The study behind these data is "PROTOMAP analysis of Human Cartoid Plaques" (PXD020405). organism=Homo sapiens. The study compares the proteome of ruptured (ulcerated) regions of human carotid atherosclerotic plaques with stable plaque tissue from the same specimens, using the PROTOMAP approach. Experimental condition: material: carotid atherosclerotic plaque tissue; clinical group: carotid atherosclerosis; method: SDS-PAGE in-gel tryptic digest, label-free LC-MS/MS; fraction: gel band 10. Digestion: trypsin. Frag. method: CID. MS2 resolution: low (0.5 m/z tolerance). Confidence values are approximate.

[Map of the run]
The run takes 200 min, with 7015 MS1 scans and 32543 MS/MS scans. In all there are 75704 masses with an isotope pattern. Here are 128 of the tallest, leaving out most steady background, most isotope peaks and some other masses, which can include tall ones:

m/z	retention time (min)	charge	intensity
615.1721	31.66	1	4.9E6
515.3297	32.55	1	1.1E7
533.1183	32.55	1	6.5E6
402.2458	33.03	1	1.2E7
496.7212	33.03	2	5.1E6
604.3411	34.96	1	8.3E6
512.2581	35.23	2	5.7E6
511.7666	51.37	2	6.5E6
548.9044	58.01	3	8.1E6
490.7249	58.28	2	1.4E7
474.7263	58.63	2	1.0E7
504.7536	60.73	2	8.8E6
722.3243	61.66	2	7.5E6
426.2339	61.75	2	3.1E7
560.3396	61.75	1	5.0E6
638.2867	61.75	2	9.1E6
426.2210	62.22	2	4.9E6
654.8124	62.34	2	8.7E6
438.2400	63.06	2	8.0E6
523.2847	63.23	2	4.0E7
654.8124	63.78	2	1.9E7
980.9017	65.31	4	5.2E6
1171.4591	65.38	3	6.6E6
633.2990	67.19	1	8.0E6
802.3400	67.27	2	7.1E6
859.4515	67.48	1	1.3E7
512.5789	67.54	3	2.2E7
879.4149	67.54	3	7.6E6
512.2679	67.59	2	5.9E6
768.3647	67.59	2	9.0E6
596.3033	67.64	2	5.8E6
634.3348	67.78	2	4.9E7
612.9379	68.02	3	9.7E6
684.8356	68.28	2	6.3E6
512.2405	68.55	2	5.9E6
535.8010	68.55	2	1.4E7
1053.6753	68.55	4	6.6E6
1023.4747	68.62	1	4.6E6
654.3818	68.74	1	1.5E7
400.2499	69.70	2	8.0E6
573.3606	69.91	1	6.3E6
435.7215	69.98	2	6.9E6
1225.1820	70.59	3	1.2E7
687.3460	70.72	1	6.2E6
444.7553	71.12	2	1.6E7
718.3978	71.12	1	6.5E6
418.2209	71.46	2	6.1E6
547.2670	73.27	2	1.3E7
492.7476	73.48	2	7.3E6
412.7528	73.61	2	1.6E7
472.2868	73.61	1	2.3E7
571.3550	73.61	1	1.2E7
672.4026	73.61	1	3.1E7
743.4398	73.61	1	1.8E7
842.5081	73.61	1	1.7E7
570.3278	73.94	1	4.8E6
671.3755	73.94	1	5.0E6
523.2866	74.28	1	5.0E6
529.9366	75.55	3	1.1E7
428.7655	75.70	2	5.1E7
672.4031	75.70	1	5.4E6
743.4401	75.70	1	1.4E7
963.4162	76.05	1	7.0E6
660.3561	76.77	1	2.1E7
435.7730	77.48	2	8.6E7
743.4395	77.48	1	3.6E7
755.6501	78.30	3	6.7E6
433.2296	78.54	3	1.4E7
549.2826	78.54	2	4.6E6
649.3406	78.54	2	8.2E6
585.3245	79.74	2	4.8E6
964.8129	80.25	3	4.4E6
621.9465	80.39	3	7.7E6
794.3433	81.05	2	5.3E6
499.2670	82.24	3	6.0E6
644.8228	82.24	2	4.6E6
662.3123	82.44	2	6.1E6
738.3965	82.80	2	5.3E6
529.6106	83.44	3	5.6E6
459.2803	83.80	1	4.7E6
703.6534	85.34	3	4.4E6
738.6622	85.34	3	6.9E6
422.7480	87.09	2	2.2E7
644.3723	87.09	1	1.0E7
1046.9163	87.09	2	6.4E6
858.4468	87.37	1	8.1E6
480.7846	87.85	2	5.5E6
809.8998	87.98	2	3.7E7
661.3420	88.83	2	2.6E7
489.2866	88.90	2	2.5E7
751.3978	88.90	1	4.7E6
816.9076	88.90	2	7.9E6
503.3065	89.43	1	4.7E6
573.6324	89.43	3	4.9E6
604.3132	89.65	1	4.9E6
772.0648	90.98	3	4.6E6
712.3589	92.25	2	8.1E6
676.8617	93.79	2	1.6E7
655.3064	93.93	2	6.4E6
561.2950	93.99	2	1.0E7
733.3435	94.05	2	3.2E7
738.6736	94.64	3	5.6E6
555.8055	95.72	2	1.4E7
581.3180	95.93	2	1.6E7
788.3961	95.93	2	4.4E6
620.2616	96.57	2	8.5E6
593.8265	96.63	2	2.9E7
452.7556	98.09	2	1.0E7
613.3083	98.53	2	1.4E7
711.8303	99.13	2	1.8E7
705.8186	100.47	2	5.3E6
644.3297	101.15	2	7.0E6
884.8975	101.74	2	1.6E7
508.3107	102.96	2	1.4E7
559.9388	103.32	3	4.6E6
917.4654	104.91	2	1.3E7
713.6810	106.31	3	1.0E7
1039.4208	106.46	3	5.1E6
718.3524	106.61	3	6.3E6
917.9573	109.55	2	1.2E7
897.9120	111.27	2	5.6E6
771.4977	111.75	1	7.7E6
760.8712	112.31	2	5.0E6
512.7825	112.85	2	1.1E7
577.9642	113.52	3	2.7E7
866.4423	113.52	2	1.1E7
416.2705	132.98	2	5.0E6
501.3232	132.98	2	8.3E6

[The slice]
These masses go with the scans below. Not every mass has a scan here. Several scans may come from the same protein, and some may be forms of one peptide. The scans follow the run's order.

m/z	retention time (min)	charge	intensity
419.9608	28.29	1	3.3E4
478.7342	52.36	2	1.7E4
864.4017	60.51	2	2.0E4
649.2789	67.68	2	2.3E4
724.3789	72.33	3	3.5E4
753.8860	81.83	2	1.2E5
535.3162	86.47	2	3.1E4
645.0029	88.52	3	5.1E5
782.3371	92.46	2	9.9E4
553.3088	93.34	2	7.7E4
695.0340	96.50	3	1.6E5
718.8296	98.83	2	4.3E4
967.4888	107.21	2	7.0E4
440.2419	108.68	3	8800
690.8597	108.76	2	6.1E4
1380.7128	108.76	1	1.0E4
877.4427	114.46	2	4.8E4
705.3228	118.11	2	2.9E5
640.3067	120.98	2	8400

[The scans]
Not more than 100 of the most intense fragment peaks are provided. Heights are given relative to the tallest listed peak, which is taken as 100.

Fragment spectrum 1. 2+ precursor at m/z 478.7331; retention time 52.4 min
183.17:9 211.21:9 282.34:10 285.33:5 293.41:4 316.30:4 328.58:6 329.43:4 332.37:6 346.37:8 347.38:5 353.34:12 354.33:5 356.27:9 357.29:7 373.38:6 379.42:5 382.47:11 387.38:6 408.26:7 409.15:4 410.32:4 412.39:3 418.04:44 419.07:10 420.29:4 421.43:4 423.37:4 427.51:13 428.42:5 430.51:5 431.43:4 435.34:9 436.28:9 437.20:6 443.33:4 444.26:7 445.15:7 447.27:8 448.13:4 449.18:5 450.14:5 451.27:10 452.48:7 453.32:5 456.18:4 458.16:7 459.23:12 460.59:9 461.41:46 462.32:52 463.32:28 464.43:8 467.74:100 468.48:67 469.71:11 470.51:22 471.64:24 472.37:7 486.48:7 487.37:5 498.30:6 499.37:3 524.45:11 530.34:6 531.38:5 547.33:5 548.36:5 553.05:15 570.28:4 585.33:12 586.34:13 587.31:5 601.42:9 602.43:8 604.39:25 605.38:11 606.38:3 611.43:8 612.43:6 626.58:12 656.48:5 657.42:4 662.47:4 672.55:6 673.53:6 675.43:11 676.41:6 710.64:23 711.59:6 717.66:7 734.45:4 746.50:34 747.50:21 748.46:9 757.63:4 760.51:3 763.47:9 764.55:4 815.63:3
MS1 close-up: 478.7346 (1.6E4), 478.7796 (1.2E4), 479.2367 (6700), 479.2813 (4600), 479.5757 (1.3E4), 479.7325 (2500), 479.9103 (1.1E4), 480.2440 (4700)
Fragment ions:
  183.17 a2
  211.21 b2
  282.34 b3
  353.34 b4
  387.38 y3
  547.33 y4
  586.34 y5-H2O
  604.39 y5
  605.38 y5 isotope
  675.43 y6
  746.50 y7
  747.50 y7 isotope
First choice: PLAAGC(+57.02)PDR
Conf.: 0.98
Alternative assignments: nothing close

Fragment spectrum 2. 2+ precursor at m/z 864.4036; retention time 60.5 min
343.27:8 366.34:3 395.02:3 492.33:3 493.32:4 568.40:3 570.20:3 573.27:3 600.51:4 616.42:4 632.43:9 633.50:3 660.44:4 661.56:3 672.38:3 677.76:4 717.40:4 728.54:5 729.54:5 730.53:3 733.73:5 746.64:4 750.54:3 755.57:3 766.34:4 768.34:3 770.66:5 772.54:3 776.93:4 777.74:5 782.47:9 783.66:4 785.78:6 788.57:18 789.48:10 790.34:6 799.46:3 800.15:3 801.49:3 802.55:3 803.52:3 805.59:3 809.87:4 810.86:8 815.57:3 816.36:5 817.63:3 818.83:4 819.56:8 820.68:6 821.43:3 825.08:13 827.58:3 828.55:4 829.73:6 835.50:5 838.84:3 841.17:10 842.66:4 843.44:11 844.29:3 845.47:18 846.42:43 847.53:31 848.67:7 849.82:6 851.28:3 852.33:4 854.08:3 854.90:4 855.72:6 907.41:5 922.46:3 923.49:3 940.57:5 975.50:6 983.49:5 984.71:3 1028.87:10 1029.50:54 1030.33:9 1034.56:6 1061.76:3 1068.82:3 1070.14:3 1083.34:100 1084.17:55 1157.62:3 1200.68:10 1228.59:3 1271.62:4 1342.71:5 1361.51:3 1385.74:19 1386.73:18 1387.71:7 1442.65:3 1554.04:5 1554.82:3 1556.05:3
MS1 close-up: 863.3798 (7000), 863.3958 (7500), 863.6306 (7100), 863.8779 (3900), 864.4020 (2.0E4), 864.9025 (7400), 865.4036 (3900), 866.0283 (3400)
Fragment ions:
  343.27 y3
  493.32 b6-H2O
  568.40 b7
  632.43 y5
  633.50 y5 isotope
  728.54 b8
  788.57 y6
  789.48 y6 isotope
  922.46 b10-H2O
  940.57 b10
  1200.68 y10-NH3
  1271.62 y11-NH3
  1342.71 y12-NH3
  1385.74 b13
  1386.73 b13 isotope
First choice: SAPLAAGC(+57.02)PDRC(+57.02)EPAR
Conf.: 0.99
Alternative assignments: nothing close

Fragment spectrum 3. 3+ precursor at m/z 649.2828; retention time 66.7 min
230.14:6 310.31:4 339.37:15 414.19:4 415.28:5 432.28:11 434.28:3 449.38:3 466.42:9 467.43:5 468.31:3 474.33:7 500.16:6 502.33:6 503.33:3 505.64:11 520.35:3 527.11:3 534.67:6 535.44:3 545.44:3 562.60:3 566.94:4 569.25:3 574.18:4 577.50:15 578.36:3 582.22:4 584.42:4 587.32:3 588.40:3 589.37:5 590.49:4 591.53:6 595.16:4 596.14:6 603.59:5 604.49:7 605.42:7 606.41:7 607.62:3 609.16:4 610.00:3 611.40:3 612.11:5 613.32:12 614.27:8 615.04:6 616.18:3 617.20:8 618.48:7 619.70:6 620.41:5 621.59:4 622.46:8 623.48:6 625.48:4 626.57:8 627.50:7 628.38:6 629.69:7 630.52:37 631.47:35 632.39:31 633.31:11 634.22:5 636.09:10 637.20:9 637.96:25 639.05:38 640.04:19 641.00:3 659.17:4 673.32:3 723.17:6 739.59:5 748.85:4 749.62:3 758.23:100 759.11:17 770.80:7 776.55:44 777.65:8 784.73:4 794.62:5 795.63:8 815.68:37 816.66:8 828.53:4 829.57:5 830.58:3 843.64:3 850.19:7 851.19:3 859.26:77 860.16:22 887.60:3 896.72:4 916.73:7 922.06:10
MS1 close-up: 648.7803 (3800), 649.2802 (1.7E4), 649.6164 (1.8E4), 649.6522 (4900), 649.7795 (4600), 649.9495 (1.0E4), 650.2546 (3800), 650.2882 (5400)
Fragment ions:
  230.14 b2
  432.28 b4
  434.28 y3
  505.64 y13(3+)
  577.50 y10(2+)
  613.32 b6-NH3
  758.23 y13(2+)
  815.68 y14(2+)
  859.26 y15(2+)
First choice: NDSDPTYGQQGHPN(+0.98)TWK
Conf.: 0.60
Alternative assignments: NDSDPTYGQQ(+0.98)GHPNTWK (prob. 0.20); NDSDPTYGQ(+0.98)QGHPNTWK (prob. 0.15)

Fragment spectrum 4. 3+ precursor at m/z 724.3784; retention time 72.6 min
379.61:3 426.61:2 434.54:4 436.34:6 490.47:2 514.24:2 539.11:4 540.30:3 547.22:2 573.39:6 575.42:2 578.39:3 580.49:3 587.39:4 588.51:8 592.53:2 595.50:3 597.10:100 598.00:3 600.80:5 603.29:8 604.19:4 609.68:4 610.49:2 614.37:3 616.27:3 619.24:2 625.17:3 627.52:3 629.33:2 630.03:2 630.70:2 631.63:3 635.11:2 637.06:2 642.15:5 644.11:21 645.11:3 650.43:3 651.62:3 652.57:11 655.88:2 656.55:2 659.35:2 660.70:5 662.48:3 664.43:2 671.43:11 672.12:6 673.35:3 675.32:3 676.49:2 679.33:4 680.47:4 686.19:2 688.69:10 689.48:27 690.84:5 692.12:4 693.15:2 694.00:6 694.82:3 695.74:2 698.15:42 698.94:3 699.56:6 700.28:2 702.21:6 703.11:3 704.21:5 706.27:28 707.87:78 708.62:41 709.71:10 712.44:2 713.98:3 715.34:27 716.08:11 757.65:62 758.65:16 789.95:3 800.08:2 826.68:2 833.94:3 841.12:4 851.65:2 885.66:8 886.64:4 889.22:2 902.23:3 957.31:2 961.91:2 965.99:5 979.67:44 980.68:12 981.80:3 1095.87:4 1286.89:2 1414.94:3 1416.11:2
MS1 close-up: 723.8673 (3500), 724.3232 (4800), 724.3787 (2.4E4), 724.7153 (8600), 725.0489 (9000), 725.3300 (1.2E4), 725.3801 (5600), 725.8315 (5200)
Fragment ions: nothing assigned
First choice: not identified

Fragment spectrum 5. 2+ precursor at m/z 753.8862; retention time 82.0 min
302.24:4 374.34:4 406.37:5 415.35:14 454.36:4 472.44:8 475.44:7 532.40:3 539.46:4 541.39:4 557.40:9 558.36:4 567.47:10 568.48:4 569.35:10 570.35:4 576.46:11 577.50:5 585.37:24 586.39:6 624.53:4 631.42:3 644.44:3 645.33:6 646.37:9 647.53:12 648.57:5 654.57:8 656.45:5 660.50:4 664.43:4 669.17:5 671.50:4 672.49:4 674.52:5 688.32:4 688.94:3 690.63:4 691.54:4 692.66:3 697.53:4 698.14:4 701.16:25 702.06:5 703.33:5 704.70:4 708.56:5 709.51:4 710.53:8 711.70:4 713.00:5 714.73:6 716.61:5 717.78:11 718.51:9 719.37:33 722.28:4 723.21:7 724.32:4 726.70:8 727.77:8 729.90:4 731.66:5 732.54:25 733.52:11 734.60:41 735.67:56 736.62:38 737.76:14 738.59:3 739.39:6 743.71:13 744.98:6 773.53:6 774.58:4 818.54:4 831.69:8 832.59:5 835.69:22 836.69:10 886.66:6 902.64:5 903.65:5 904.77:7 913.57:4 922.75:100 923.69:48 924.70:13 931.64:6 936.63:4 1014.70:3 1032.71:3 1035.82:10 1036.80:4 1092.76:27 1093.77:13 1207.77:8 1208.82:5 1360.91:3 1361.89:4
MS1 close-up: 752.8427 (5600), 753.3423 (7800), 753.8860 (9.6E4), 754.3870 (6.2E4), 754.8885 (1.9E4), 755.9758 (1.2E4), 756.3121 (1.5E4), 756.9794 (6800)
Fragment ions:
  374.34 y3
  415.35 b4
  454.36 b5-H2O
  472.44 b5
  475.44 y4
  557.40 a6
  567.47 b6-H2O
  576.46 y5
  577.50 y5 isotope
  585.37 b6
  586.39 b6 isotope
  644.44 a7
  647.53 y6
  648.57 y6 isotope
  672.49 b7
  716.61 y7-H2O
  734.60 y7
  773.53 b8
  774.58 b8 isotope
  818.54 y8-NH3
  835.69 y8
  836.69 y8 isotope
  913.57 b10-H2O
  922.75 y9
  923.69 y9 isotope
  931.64 b10
  1014.70 b11-H2O
  1032.71 b11
  1035.82 y10
  1036.80 y10 isotope
  1092.76 y11
  1093.77 y11 isotope
  1207.77 y12
  1208.82 y12 isotope
  1360.91 b14
First choice: IGQ(+0.98)DGISTSATTNLK
Conf.: 0.95
Alternative assignments: nothing close

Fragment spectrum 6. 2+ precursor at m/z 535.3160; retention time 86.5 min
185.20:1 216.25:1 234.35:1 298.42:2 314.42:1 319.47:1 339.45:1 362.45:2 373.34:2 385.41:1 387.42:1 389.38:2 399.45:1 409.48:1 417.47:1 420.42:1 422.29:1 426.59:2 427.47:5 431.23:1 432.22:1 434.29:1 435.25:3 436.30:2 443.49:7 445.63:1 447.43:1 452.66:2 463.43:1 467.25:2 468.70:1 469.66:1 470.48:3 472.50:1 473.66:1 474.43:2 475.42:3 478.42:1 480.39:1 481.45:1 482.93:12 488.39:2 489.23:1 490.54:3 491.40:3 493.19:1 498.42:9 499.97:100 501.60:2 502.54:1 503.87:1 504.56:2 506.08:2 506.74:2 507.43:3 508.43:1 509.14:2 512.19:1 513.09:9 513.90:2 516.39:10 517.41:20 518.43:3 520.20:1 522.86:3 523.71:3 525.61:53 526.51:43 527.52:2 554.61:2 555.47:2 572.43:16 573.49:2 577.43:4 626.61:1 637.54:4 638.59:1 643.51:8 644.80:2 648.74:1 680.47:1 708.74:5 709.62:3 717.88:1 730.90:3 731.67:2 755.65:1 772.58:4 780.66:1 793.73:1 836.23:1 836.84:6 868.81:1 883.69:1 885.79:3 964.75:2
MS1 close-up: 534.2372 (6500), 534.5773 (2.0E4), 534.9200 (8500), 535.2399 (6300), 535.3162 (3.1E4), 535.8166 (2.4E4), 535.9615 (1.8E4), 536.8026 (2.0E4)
Fragment ions:
  362.45 y3
  427.47 b4
  443.49 y8(2+)
  470.48 a5
  475.42 y4
  482.93 b9(2+)
  498.42 b5
  499.97 y9(2+)
  572.43 y5
  573.49 y5 isotope
  577.43 b6-H2O
  643.51 y6
  708.74 b7
  709.62 b7 isotope
  772.58 y7
  836.84 b8
  885.79 y8
  964.75 b9
First choice: ALLEAPLKQS
Conf.: 0.99
Alternative assignments: nothing close

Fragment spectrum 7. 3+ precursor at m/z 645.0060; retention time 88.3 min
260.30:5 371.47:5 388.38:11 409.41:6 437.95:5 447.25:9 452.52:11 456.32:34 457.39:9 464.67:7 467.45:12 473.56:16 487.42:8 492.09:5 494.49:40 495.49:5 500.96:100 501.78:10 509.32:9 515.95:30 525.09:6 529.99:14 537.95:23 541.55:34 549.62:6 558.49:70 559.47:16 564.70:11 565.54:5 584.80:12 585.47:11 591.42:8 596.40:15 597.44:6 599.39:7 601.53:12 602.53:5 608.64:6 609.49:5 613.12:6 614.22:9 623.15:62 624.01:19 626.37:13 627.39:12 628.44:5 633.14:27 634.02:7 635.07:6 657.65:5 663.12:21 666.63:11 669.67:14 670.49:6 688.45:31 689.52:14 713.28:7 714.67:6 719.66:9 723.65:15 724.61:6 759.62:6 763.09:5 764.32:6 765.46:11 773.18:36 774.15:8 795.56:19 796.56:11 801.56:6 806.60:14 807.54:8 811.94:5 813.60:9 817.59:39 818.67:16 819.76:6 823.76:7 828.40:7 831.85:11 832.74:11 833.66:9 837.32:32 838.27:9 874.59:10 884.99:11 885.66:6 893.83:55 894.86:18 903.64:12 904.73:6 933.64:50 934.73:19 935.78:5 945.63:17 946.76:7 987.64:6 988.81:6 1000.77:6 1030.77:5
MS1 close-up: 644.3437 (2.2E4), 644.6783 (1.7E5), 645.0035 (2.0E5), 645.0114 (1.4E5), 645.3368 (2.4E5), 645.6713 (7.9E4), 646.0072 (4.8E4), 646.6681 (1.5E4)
Fragment ions:
  260.30 y2
  388.38 y3
  487.42 y4
  494.49 b8(2+)
  596.40 b5
  597.44 b5 isotope
  601.53 y5
  602.53 y5 isotope
  623.15 b10(2+)
  669.67 y11(2+)
  688.45 y6
  689.52 y6 isotope
  759.62 b6
  773.18 b13(2+)
  817.59 y7
  818.67 y7 isotope
  832.74 y14(2+)
  837.32 b14(2+)
  874.59 b7
  893.83 b15(2+)
  987.64 b8
First choice: LRPQTYDLQ(+0.98)ESNVQLK
Conf.: 0.70
Alternative assignments: LRPQTYDLQESN(+0.98)VQLK (prob. 0.20)

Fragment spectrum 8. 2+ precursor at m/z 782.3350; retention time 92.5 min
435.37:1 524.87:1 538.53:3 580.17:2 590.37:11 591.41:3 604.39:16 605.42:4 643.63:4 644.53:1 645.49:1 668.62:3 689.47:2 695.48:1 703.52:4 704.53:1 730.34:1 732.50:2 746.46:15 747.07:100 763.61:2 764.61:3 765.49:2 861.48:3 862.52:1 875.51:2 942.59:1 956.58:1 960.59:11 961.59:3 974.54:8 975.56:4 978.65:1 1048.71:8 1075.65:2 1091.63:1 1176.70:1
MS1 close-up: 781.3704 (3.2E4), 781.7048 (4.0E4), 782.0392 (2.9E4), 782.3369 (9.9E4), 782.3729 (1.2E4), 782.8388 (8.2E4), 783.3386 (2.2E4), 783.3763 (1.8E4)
Fragment ions: nothing assigned
First choice: not identified

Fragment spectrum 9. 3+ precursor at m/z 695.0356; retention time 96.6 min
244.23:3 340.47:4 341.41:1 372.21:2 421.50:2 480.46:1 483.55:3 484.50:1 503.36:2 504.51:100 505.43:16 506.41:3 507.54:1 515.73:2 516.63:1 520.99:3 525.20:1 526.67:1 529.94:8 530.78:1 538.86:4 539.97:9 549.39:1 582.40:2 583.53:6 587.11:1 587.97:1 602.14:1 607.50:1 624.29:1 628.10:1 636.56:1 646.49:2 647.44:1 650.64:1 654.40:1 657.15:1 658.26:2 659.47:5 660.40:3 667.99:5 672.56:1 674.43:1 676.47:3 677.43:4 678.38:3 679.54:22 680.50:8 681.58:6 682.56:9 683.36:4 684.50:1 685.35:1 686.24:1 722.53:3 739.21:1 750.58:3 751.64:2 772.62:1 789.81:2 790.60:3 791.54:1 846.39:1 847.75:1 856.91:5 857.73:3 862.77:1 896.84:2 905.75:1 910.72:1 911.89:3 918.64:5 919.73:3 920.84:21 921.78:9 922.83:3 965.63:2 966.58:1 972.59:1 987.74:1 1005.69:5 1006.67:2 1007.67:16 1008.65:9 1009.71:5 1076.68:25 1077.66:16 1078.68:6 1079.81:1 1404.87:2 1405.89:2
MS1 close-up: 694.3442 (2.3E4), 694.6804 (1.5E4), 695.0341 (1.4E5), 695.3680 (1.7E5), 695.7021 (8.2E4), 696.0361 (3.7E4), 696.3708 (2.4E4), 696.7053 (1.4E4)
Fragment ions:
  244.23 y2
  340.47 y6(2+)
  504.51 y9(2+)
  506.41 b4
  529.94 b10-H2O(2+)
  538.86 b10(2+)
  539.97 y10(2+)
  583.53 y11(2+)
  679.54 y6
  680.50 y6 isotope
  722.53 b6
  750.58 y7
  789.81 y15(2+)
  918.64 b8
  919.73 b8 isotope
  920.84 b17(2+)
  1005.69 b9
  1006.67 b9 isotope
  1007.67 y9
  1008.65 y9 isotope
  1076.68 b10
  1077.66 b10 isotope
First choice: KTYITDPVSAPC(+57.02)APPLQPK
Conf.: 0.99
Alternative assignments: nothing close

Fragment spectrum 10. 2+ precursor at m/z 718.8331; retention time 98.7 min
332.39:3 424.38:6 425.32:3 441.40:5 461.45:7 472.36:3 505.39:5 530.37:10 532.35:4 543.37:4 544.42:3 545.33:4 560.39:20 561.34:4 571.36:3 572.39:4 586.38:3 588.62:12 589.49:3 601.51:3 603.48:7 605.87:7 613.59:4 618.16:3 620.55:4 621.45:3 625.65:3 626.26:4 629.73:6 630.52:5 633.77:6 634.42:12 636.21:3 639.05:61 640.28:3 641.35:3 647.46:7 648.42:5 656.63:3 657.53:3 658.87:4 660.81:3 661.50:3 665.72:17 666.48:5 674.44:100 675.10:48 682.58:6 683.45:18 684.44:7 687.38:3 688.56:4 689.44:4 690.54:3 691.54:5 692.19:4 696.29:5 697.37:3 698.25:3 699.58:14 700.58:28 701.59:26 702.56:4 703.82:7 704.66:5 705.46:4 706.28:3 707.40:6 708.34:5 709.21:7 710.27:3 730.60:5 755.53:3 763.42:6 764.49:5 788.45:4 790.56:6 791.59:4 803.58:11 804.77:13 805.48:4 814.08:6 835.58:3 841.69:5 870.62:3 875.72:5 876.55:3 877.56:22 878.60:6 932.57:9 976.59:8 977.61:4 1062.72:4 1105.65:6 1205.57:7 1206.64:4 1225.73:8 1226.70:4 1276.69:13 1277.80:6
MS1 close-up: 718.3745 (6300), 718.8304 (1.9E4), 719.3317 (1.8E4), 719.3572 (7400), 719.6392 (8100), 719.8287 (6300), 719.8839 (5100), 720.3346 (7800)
Fragment ions:
  332.39 b3
  461.45 b4
  505.39 y6
  560.39 b5
  561.34 b5 isotope
  634.42 y7
  657.53 b6-NH3
  674.44 b6
  763.42 y8
  803.58 b7
  877.56 y9
  878.60 y9 isotope
  932.57 b8
  976.59 y10
  977.61 y10 isotope
  1105.65 y11
  1205.57 b11
  1206.64 b11 isotope
  1276.69 b12
  1277.80 b12 isotope
First choice: AFLEVNEEGSEAAA
Conf.: 0.99
Alternative assignments: nothing close

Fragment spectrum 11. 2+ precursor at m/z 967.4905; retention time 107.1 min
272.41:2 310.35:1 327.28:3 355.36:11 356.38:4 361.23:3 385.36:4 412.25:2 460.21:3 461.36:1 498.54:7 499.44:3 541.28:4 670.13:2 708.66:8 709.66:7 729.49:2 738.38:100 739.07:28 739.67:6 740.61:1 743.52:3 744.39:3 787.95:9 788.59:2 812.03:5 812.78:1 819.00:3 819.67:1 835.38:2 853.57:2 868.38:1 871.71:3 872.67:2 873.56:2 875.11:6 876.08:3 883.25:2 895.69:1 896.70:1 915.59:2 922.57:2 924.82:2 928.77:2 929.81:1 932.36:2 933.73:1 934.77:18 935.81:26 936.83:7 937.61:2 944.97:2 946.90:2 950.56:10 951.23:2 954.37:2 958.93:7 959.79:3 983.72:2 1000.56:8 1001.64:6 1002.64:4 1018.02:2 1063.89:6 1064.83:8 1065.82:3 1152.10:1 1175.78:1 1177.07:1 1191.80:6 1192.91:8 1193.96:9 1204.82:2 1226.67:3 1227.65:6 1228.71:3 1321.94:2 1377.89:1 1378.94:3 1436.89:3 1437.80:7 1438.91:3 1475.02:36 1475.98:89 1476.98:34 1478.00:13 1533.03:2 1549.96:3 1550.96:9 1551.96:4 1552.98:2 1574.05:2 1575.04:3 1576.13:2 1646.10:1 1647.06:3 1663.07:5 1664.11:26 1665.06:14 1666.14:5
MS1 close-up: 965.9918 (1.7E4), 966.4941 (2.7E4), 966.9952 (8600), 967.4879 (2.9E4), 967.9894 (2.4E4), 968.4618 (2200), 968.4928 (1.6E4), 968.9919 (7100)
Fragment ions:
  272.41 y2
  361.23 b3
  385.36 y3
  460.21 b4
  461.36 b4 isotope
  498.54 y4
  499.44 y4 isotope
  708.66 y6
  738.38 y13(2+)
  743.52 b7
  934.77 y8
  1000.56 b9
  1001.64 b9 isotope
  1063.89 y9
  1191.80 y10
  1226.67 b11
  1436.89 b13
  1475.02 y13
  1549.96 b14
  1663.07 b15
First choice: GEC(+71.04)VPGEQEPEPILIPR
Conf.: 0.70
Alternative assignments: something unlisted (prob. 0.30)

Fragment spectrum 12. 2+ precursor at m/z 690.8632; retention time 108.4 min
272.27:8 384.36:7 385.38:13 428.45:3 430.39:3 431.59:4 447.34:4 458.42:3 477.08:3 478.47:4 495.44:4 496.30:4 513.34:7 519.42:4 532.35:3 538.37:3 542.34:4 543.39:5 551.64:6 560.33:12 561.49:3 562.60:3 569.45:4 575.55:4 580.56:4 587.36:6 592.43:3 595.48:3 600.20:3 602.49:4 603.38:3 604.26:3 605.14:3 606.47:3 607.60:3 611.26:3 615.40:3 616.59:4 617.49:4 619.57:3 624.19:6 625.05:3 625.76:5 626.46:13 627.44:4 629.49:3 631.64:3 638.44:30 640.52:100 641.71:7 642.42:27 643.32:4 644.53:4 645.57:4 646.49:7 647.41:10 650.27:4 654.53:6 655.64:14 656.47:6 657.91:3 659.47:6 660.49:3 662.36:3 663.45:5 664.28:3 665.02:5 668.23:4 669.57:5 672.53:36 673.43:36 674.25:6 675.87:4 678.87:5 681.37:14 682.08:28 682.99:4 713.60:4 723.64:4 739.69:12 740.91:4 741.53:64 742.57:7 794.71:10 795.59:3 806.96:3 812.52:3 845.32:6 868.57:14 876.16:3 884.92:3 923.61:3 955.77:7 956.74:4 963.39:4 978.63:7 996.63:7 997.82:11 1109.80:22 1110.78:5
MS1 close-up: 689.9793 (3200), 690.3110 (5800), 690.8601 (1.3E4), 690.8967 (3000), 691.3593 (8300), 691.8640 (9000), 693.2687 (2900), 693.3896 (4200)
Fragment ions:
  385.38 y3 or b4
  513.34 b6
  638.44 y5
  642.42 b7
  643.32 b7 isotope
  655.64 y12(2+)
  682.08 p-H2O(2+)
  739.69 y6
  868.57 y7
First choice: AEPSGAETRPPIR
Conf.: 0.90
Alternative assignments: nothing close

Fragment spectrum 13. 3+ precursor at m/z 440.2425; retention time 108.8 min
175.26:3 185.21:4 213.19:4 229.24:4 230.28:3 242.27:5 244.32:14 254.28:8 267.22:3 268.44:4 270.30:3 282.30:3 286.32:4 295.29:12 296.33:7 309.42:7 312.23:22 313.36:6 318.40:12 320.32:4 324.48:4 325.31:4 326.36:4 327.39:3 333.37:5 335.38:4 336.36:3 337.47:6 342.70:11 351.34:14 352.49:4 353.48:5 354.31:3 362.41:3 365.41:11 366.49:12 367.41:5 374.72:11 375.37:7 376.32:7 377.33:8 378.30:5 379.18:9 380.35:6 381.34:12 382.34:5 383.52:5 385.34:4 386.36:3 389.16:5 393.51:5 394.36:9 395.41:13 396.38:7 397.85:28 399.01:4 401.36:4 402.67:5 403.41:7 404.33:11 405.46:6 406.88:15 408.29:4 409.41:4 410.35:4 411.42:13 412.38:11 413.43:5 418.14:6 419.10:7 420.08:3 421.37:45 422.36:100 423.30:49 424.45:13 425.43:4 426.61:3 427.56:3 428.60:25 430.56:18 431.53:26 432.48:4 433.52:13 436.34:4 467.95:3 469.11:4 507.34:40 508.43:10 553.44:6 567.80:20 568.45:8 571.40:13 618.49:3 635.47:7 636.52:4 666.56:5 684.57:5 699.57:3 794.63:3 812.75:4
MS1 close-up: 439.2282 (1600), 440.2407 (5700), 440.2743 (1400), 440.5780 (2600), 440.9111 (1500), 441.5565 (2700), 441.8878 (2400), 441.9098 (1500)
Fragment ions:
  295.29 b2
  318.40 b6(2+)
  342.70 y5(2+)
  374.72 b7(2+)
  406.88 y7(2+)
  408.29 b3
  507.34 b4
  508.43 b4 isotope
  571.40 y4
  635.47 b6
First choice: FFLVAGLNYFK
Conf.: 0.80
Alternative assignments: something unlisted (prob. 0.20)

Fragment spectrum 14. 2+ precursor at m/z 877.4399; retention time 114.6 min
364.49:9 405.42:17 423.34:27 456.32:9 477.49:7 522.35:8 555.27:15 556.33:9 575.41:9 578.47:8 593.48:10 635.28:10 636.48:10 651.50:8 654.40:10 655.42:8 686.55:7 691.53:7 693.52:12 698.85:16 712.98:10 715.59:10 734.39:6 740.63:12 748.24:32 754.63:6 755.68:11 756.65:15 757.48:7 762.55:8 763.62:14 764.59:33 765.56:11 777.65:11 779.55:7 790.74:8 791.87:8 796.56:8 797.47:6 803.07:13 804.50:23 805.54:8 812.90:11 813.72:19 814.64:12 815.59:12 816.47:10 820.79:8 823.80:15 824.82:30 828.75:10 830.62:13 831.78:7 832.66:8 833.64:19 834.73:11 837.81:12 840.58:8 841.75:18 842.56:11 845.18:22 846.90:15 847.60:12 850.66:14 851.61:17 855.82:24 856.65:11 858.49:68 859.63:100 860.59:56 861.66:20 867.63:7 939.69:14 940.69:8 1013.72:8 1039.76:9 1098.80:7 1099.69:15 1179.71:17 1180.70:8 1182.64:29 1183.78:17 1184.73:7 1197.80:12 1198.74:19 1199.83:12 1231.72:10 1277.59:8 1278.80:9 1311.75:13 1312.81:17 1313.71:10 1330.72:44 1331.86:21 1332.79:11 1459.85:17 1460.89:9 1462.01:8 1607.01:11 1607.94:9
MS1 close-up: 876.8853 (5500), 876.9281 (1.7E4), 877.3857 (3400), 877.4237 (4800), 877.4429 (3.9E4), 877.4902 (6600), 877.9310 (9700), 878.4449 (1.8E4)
Fragment ions:
  423.34 y3
  522.35 y4
  575.41 y5-H2O
  593.48 y5
  686.55 b7
  712.98 y12(2+)
  740.63 y6
  756.65 y13(2+)
  796.56 b8-H2O
  867.63 b9-H2O
  939.69 y8
  940.69 y8 isotope
  1013.72 b10
  1182.64 y10
  1183.78 y10 isotope
  1231.72 b12
  1311.75 y11
  1330.72 b13
  1331.86 b13 isotope
  1459.85 b14
  1460.89 b14 isotope
  1607.01 b15 or y14-H2O
First choice: GALSLEDQAQM(+15.99)AVEFK isolated at M+1
Conf.: 0.90
Alternative assignments: nothing close

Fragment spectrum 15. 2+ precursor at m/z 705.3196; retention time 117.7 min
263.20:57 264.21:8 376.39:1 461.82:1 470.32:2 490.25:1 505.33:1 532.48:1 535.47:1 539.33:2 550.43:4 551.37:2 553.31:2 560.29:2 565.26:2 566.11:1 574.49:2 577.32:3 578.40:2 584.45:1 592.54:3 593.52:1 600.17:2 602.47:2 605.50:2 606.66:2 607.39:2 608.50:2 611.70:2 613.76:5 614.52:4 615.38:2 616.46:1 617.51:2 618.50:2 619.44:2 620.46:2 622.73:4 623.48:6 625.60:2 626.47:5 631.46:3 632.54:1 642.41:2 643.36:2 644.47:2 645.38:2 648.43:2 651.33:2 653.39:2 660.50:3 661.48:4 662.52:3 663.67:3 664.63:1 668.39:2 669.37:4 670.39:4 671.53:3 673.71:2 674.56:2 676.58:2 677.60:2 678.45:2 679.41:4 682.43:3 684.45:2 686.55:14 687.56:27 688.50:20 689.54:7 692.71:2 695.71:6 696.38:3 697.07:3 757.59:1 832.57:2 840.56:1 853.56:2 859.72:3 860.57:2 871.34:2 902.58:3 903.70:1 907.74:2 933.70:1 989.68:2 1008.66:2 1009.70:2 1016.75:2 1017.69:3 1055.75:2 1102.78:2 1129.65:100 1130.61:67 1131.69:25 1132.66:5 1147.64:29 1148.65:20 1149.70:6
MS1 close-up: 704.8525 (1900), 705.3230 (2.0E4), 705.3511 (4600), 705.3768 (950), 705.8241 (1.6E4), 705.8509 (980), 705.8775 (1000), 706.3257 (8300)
Fragment ions: nothing assigned
First choice: unidentified

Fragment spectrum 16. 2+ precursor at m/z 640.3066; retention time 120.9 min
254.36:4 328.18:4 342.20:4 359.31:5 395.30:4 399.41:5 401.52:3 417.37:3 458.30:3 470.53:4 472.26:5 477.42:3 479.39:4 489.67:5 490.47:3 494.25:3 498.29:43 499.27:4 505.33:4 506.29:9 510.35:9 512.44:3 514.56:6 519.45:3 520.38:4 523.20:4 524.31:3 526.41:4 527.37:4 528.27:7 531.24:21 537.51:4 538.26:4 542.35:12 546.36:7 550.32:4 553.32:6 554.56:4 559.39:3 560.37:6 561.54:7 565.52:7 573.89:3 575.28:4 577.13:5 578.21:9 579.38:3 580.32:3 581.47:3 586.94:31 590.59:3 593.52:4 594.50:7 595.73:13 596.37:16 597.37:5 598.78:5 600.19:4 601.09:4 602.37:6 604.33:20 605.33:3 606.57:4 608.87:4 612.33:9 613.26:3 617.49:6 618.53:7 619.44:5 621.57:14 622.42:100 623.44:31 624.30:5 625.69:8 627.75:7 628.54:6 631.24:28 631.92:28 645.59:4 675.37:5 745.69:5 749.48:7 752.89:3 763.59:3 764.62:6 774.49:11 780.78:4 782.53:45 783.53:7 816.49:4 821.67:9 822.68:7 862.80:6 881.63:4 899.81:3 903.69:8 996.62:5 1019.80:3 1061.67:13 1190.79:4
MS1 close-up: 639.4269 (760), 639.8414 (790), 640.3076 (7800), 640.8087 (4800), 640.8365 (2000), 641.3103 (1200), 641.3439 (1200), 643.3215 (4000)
Fragment ions:
  399.41 b4
  498.29 b5
  499.27 b5 isotope
  506.29 y5
  631.24 p-H2O(2+)
  645.59 b6
  774.49 b7
  782.53 y7
  783.53 y7 isotope
  881.63 y8
  903.69 b8
  996.62 y9
  1061.67 b10
First choice: AVLDVFEEGTEA
Conf.: 0.99
Alternative assignments: nothing close

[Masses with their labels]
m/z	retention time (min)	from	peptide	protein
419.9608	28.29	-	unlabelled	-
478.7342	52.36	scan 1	PLAAGC(+57.02)PDR	HTRA1
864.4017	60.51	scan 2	SAPLAAGC(+57.02)PDRC(+57.02)EPAR	HTRA1
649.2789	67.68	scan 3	NDSDPTYGQQGHPN(+0.98)TWK (site uncertain)	LPP
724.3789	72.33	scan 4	unlabelled	-
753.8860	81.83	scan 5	IGQ(+0.98)DGISTSATTNLK	APOB
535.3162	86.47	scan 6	ALLEAPLKQS	LTBP2
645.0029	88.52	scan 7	LRPQTYDLQ(+0.98)ESNVQLK (site uncertain)	SEPTIN8
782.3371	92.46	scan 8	unlabelled	-
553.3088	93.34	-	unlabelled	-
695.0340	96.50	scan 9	KTYITDPVSAPC(+57.02)APPLQPK	LPP
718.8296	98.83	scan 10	AFLEVNEEGSEAAA	SERPINC1
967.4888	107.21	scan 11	GEC(+71.04)VPGEQEPEPILIPR (uncertain)	AMBP, if the peptide is right
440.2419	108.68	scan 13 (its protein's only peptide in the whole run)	FFLVAGLNYFK (uncertain)	FAM135B, if the peptide is right (rests on one peptide)
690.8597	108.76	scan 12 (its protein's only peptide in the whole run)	AEPSGAETRPPIR	UBQLN4 (rests on one peptide)
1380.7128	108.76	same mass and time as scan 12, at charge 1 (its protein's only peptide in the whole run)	AEPSGAETRPPIR	UBQLN4 (rests on one peptide)
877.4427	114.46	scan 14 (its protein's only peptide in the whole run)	GALSLEDQAQM(+15.99)AVEFK isolated at M+1	HYAL1 (rests on one peptide)
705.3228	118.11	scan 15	unlabelled	-
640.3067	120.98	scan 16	AVLDVFEEGTEA	SERPINA3

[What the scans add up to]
- Scans 1 and 2: 2 peptides of Serine protease HTRA1 (HTRA1, Q92743). These scans cover residues 30-45 of its 480 residues.
- Scans 3 and 9: 2 peptides of Lipoma-preferred partner (LPP, Q93052). These scans cover residues 311-327 and 353-371 of its 612 residues.